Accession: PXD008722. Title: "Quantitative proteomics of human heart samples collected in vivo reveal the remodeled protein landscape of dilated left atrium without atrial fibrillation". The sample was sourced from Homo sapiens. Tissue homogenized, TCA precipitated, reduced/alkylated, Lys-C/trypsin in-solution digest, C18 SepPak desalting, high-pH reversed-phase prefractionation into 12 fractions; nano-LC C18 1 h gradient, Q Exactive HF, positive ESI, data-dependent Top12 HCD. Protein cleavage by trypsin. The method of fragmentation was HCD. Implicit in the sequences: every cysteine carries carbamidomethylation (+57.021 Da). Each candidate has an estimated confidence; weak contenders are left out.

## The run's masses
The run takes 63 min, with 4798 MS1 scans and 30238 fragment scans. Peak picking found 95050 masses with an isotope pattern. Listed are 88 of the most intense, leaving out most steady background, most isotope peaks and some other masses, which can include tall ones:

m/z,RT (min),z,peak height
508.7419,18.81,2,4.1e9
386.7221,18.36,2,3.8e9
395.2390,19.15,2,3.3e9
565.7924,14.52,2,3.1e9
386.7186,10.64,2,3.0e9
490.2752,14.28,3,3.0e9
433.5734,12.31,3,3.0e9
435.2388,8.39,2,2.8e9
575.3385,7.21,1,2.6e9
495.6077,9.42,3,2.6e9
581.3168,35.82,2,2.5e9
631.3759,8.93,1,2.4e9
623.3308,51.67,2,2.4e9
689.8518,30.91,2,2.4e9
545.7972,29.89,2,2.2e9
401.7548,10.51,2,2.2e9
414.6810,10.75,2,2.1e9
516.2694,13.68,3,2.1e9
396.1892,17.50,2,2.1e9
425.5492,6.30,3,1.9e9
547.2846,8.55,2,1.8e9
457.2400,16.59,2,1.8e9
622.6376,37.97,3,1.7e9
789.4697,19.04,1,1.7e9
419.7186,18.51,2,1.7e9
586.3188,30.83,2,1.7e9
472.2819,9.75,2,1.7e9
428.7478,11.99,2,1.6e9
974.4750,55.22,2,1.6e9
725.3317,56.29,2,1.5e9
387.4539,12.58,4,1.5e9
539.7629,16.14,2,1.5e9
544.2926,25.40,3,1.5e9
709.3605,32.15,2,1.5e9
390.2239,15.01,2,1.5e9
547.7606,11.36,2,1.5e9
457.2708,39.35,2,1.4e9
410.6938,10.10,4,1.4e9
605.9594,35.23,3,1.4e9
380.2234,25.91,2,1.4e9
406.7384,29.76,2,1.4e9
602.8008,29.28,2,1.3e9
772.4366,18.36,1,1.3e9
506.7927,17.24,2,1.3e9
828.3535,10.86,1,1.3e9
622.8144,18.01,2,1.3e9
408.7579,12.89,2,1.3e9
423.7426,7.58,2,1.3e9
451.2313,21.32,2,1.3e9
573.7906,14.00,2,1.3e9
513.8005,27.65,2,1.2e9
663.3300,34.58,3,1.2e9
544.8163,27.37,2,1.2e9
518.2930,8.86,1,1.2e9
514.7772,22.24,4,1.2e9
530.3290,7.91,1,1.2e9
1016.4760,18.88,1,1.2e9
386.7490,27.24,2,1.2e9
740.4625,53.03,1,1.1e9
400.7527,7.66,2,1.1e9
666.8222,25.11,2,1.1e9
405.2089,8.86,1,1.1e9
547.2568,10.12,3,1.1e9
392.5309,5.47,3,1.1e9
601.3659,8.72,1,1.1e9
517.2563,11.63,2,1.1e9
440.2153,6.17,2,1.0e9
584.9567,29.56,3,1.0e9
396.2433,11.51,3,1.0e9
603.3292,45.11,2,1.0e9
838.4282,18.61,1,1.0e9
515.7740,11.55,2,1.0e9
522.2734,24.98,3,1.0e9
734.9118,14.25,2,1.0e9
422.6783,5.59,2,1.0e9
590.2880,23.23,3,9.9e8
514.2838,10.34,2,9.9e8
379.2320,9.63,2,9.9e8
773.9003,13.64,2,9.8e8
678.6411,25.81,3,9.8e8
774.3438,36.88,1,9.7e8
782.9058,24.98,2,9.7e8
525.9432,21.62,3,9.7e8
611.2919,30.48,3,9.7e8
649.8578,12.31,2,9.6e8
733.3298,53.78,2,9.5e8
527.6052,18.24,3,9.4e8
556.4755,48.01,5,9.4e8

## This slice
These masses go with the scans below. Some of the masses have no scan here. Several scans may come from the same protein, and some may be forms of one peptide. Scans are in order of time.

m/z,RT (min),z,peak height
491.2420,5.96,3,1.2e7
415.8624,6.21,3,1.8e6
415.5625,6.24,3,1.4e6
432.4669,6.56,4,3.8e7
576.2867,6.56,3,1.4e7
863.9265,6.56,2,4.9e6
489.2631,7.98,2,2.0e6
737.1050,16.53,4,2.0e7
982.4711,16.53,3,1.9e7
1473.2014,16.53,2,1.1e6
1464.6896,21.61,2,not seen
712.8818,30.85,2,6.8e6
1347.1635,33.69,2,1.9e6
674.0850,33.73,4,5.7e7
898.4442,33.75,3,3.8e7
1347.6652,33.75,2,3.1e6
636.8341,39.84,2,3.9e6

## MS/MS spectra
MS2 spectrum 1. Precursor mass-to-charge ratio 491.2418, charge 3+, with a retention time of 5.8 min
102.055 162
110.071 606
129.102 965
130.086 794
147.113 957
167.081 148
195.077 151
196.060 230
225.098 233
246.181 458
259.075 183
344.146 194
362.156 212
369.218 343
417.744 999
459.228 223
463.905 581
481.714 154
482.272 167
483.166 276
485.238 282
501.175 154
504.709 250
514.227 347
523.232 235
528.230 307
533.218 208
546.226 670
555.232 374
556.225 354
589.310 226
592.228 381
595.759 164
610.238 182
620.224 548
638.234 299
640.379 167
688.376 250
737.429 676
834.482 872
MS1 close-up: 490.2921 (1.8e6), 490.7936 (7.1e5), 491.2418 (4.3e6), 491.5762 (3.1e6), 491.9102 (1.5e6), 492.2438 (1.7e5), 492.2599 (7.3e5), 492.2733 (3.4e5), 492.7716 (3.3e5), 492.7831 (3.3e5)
Annotation:
mz,ion
147.113,y1 +K
246.181,y2 +V
640.379,y6
737.429,y7 +P
369.218,y7^2
834.482,y8 +P
417.744,y8^2
501.175,b4
638.234,b5 +H
129.102,y1-18
130.086,y1-17
589.310,y11-18^2
259.075,b2-18
483.166,b4-18
620.224,b5-18
504.709,b9-18^2
555.232,b10-18^2
102.055,a1
610.238,a5
485.238,precursor-18^3
225.098,internal SH
344.146,internal SHH-18
362.156,internal SHH
110.071,immonium H
Best candidate: EM[+15.9949]SHHPPGHTVVK [firm, 99%]
Source protein: Sarcoplasmic reticulum histidine-rich calcium-binding protein (HRC, P23327)

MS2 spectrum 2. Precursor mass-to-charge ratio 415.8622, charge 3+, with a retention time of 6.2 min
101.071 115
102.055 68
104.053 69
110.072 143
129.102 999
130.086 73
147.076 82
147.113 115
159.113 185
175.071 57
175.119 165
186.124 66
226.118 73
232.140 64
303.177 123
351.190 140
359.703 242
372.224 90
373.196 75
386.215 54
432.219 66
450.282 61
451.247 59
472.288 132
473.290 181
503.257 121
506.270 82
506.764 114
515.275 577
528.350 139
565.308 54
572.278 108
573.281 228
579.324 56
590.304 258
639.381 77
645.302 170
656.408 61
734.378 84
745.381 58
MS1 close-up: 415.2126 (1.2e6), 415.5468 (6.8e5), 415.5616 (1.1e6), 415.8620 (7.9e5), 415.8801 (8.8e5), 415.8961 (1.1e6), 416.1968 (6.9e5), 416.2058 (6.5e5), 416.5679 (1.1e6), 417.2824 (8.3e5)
Annotation:
mz,ion
147.113,y1 +K
450.282,y3 +FR
565.308,y4 +D
129.102,y1-18
130.086,y1-17
102.055,immonium E
104.053,immonium M
Best candidate: RTM[+15.9949]M[+15.9949]EDFRK [fair, 65%]
Source protein: Eukaryotic translation initiation factor 3 subunit B (EIF3B, P55884), if the peptide is right

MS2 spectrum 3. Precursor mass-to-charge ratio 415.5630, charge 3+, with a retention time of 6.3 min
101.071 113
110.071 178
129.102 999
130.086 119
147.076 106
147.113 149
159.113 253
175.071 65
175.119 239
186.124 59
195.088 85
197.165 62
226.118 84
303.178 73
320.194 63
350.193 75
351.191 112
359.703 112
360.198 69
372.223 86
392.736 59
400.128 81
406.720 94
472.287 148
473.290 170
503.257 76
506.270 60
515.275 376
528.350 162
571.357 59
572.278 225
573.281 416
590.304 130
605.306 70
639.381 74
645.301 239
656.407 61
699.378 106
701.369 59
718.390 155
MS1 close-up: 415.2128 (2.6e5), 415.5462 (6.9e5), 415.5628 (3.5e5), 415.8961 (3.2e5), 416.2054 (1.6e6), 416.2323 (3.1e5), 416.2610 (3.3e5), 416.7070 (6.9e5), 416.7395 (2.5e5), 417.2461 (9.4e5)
Annotation:
mz,ion
175.119,y1 +R
303.178,y3 +AG
503.257,y5 +AE
515.275,y9^2
506.270,y9-18^2
101.071,immonium Q
Best candidate: SKQRLEAEAGR [good, 90%]
Source protein: Plectin (PLEC, Q15149)

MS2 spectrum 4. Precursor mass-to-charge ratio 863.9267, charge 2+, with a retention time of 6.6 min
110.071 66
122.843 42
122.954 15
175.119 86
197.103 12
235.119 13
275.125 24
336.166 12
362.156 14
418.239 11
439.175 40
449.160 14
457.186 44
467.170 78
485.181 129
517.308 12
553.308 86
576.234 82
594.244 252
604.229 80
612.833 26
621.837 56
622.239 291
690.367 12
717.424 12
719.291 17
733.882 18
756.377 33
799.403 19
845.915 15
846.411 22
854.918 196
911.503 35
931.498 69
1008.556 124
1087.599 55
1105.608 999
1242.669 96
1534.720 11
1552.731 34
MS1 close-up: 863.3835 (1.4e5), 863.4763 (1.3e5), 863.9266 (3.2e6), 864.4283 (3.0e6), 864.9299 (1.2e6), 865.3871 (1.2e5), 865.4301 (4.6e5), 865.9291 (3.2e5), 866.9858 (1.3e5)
Annotation:
mz,ion
175.119,y1 +R
418.239,y3 +KD
517.308,y4 +V
717.424,y6 +TV
911.503,y8 +GH
1008.556,y9 +P
1105.608,y10 +P
553.308,y10^2
1242.669,y11 +H
621.837,y11^2
690.367,y12^2 +H
733.882,y13^2 +S
799.403,y14^2 +M
485.181,b4
622.239,b5 +H
719.291,b6 +P
1552.731,b14
1087.599,y10-18
612.833,y11-18^2
467.170,b4-18
604.229,b5-18
1534.720,b14-18
457.186,a4
594.244,a5
854.918,precursor-18^2
235.119,internal HP
275.125,internal HH
362.156,internal SHH
110.071,immonium H
Best candidate: EMSHHPPGHTVVKDR [firm, 99%]
Source protein: Sarcoplasmic reticulum histidine-rich calcium-binding protein (HRC, P23327)

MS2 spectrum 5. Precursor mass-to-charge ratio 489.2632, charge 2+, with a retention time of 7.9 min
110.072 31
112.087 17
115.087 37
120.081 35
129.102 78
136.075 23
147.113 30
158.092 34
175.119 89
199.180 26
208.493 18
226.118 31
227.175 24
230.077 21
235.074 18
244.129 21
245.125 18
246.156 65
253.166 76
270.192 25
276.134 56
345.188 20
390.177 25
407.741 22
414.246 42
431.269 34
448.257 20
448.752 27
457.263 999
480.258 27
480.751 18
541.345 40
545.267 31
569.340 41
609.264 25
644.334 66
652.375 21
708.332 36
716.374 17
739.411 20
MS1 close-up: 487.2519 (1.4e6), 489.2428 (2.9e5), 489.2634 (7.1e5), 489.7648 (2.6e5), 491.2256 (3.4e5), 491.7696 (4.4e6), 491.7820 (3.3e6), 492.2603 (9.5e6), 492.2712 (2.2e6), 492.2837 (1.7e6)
Annotation:
mz,ion
175.119,y1 +R
609.264,y5
708.332,y6 +V
270.192,b2 +LR
569.340,b5 +VAE
716.374,b6 +M[+15.9949]
158.092,y1-17
245.125,y2-17
345.188,y3-64
545.267,y5-64
644.334,y6-64
253.166,b2-17
652.375,b6-64
739.411,b7-64
541.345,a5
457.263,precursor-64^2
480.258,precursor-18^2
480.751,precursor-17^2
112.087,immonium R-17
Best candidate: LRVAEM[+15.9949]SR [firm, 99%]
Source protein: Plectin (PLEC, Q15149)

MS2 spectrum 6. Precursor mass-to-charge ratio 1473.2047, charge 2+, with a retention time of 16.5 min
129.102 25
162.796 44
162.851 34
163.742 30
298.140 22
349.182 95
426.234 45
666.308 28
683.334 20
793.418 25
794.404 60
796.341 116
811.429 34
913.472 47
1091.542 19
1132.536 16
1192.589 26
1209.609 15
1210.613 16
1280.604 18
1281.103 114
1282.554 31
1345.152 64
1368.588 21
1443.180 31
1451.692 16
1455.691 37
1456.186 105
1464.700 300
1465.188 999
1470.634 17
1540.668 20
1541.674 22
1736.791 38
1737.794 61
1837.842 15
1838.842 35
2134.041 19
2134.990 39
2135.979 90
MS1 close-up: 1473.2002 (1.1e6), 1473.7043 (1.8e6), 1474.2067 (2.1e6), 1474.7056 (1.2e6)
Annotation:
mz,ion
349.182,y3 +SSR
796.341,y8
1368.588,y14
1540.668,y16 +AT
1736.791,y18 +PV
1837.842,y19 +T
1280.604,y26^2
683.334,b6
811.429,b7 +K
1209.609,b11
666.308,b6-17
793.418,b7-18
794.404,b7-17
1091.542,b10-17
1192.589,b11-17
1464.700,precursor-17^2
298.140,internal PAE
426.234,internal EKPA
1210.613,b11 isotope
1541.674,y16 isotope
1737.794,y18 isotope
Best candidate: QEKPAEKPAETPVATSPTATDSTSGDSSR [good, 90%]
Source protein: UV excision repair protein RAD23 homolog B (RAD23B, P54727)

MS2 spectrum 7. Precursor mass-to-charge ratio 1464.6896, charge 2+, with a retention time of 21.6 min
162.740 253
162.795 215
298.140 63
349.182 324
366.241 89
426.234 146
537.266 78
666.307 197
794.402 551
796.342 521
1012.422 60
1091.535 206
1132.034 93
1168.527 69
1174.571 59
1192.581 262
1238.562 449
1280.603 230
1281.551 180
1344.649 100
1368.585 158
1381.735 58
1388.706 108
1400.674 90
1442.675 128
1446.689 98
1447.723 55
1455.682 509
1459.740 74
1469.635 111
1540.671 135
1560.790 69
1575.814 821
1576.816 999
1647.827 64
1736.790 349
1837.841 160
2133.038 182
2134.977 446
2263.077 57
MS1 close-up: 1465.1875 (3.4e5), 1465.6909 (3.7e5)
Against scan 6, this peptide measures about 17.03 Da lighter. Shared peaks include that scan's y3, y8, y14, y16, y18, y19 and y26^2. Shifted by that mass: that scan's b6 to 666.307, b7 to 794.402, b11 to 1192.581.
Annotation:
mz,ion
349.182,y3 +SSR
796.342,y8
1012.422,y10 +TD
1281.551,y13 +PTA
1368.585,y14 +S
1469.635,y15 +T
1540.671,y16 +A
1736.790,y18 +PV
1837.841,y19 +T
2134.977,y22 +PAE
2263.077,y23 +K
1132.034,y23^2
1280.603,y26^2 +PAE
1344.649,y27^2 +K
537.266,b5
666.307,b6 +E
794.402,b7 +K
1091.535,b10 +PAE
1192.581,b11 +T
1388.706,b13 +PV
1459.740,b14 +A
1560.790,b15 +T
1647.827,b16 +S
2133.038,b21
1174.571,b11-18
1455.682,precursor-18^2
298.140,internal PAE
426.234,internal EKPA
Best candidate: [-17.0265]-QEKPAEKPAETPVATSPTATDSTSGDSSR [firm, 99%]
Source protein: UV excision repair protein RAD23 homolog B (RAD23B, P54727)

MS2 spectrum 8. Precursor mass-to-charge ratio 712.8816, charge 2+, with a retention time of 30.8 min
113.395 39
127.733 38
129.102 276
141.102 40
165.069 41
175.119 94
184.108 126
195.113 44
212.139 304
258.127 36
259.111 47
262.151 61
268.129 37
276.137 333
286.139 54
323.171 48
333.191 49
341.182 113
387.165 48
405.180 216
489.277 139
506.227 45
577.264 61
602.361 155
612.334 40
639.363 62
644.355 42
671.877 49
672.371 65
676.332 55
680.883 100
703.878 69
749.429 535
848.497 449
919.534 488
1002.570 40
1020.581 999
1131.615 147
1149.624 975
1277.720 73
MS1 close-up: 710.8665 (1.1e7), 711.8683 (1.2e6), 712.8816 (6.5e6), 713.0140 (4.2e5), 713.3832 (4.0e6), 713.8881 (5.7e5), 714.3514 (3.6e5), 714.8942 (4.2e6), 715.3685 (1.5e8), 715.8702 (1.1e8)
Annotation:
mz,ion
175.119,y1 +R
262.151,y2 +S
489.277,y4 +NI
602.361,y5 +I
749.429,y6 +F
848.497,y7 +V
919.534,y8 +A
1020.581,y9 +T
1149.624,y10 +E
1277.720,y11 +K
639.363,y11^2
276.137,b2 +M[+15.9949]K
405.180,b3 +E
506.227,b4 +T
577.264,b5 +A
676.332,b6 +V
1002.570,y9-18
1131.615,y10-18
212.139,b2-64
258.127,b2-18
259.111,b2-17
341.182,b3-64
387.165,b3-18
612.334,b6-64
680.883,precursor-64^2
703.878,precursor-18^2
Best candidate: M[+15.9949]KETAVFINISR [firm, 99%]
Source protein: Glyoxylate reductase/hydroxypyruvate reductase (GRHPR, Q9UBQ7)

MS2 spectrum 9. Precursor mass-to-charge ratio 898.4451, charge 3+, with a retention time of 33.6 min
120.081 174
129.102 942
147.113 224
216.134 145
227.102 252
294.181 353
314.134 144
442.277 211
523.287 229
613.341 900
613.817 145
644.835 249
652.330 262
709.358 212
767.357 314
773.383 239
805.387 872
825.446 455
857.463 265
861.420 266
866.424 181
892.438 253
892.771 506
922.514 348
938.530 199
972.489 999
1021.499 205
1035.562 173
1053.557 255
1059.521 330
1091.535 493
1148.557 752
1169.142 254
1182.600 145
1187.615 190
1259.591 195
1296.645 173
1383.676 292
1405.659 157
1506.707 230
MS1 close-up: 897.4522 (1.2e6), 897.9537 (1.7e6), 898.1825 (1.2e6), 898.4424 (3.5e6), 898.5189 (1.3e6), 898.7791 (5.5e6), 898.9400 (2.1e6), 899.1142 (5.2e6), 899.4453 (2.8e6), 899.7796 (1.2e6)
Annotation:
mz,ion
147.113,y1 +K
294.181,y2 +F
523.287,y4 +TQ
652.330,y5 +E
767.357,y6 +D
866.424,y7 +V
1091.535,y9 +PQ
1148.557,y10 +G
1405.659,y12 +EQ
1506.707,y13 +T
861.420,y15^2 +SK
442.277,b4
613.341,b6 +GN
857.463,b8 +PF
972.489,b9 +D
1059.521,b10 +S
1187.615,b11 +K
644.835,b12^2 +T
709.358,b13^2 +E
773.383,b14^2 +Q
1021.499,b19^2
129.102,y1-18
1259.591,y11-17
892.438,precursor-18^3
892.771,precursor-17^3
216.134,internal SK
120.081,immonium F
Best candidate: SRVVGNPFDSKTEQGPQVDETQFK [firm, 99%]
Source protein: Aldehyde dehydrogenase, mitochondrial (ALDH2, P05091)

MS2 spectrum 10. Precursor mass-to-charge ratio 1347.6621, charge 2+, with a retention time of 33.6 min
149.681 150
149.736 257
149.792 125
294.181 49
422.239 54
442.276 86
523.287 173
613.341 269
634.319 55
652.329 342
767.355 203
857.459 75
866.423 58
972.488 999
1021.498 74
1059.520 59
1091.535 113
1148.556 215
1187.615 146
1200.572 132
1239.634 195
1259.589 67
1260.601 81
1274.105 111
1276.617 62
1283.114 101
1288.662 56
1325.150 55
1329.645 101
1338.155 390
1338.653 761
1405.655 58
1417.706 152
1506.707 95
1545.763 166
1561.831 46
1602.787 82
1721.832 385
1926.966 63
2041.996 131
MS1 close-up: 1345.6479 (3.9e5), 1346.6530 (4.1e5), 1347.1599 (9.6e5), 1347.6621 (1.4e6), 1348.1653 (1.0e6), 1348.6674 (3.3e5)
Annotation:
mz,ion
294.181,y2 +FK
422.239,y3 +Q
523.287,y4 +T
652.329,y5 +E
767.355,y6 +D
866.423,y7 +V
1091.535,y9 +PQ
1148.556,y10 +G
1276.617,y11 +Q
1405.655,y12 +E
1506.707,y13 +T
1721.832,y15 +SK
442.276,b4
613.341,b6 +GN
857.459,b8 +PF
972.488,b9 +D
1059.520,b10 +S
1187.615,b11 +K
1288.662,b12 +T
1417.706,b13 +E
1545.763,b14 +Q
1602.787,b15 +G
1926.966,b18 +PQV
2041.996,b19 +D
1021.498,b19^2
1200.572,b22^2 +ETQ
1274.105,b23^2 +F
634.319,y5-18
1259.589,y11-17
1338.155,precursor-18^2
1338.653,precursor-17^2
1260.601,y11-17 isotope
Best candidate: SRVVGNPFDSKTEQGPQVDETQFK via the M+1 peak [firm, 99%]
Source protein: Aldehyde dehydrogenase, mitochondrial (ALDH2, P05091)

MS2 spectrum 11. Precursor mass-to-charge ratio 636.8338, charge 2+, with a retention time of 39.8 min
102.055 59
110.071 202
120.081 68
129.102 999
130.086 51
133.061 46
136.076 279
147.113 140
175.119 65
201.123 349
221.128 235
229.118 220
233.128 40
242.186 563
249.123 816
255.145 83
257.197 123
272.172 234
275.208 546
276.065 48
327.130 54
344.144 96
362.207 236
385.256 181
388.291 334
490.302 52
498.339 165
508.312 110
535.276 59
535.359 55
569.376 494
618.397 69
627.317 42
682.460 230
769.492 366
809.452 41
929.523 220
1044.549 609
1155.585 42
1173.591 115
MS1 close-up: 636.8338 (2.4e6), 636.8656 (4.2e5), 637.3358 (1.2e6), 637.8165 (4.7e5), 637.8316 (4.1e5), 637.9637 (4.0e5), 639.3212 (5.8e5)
Annotation:
mz,ion
175.119,y1 +R
272.172,y2 +P
385.256,y3 +L
498.339,y4 +L
569.376,y5 +A
682.460,y6 +I
769.492,y7 +S
929.523,y8 +C
1044.549,y9 +D
1173.591,y10 +E
229.118,b2 +VE
344.144,b3 +D
255.145,y2-17
1155.585,y10-18
201.123,a2
102.055,immonium E
Best candidate: VEDCSIALLPR [firm, 99%]
Source protein: Receptor-type tyrosine-protein phosphatase mu (PTPRM, P28827)

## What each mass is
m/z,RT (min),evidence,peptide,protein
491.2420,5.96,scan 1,EM[+15.9949]SHHPPGHTVVK,HRC
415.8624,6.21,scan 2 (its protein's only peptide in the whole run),RTM[+15.9949]M[+15.9949]EDFRK (uncertain),"EIF3B, if the peptide is right (rests on one peptide)"
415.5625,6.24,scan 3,SKQRLEAEAGR,PLEC
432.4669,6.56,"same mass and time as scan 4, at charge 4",EMSHHPPGHTVVKDR,HRC
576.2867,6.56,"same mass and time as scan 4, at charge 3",EMSHHPPGHTVVKDR,HRC
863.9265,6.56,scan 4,EMSHHPPGHTVVKDR,HRC
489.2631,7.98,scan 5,LRVAEM[+15.9949]SR,PLEC
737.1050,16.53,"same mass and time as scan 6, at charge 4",QEKPAEKPAETPVATSPTATDSTSGDSSR,RAD23B
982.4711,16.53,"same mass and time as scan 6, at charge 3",QEKPAEKPAETPVATSPTATDSTSGDSSR,RAD23B
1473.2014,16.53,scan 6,QEKPAEKPAETPVATSPTATDSTSGDSSR,RAD23B
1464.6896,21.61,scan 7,[-17.0265]-QEKPAEKPAETPVATSPTATDSTSGDSSR,RAD23B
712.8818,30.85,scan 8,M[+15.9949]KETAVFINISR,GRHPR
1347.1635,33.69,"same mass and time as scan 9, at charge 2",SRVVGNPFDSKTEQGPQVDETQFK,ALDH2
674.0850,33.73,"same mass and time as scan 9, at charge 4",SRVVGNPFDSKTEQGPQVDETQFK,ALDH2
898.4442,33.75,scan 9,SRVVGNPFDSKTEQGPQVDETQFK,ALDH2
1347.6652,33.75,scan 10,SRVVGNPFDSKTEQGPQVDETQFK via the M+1 peak,ALDH2
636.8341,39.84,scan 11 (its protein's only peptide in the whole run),VEDCSIALLPR,PTPRM (rests on one peptide)

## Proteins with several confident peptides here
- Scans 1 and 4: 2 peptides of Sarcoplasmic reticulum histidine-rich calcium-binding protein (HRC, P23327). These scans cover residues 460-474 of its 699 residues.
- Scans 3 and 5: 2 peptides of Plectin (PLEC, Q15149). These scans cover residues 1922-1932 and 2524-2531 of its 4684 residues.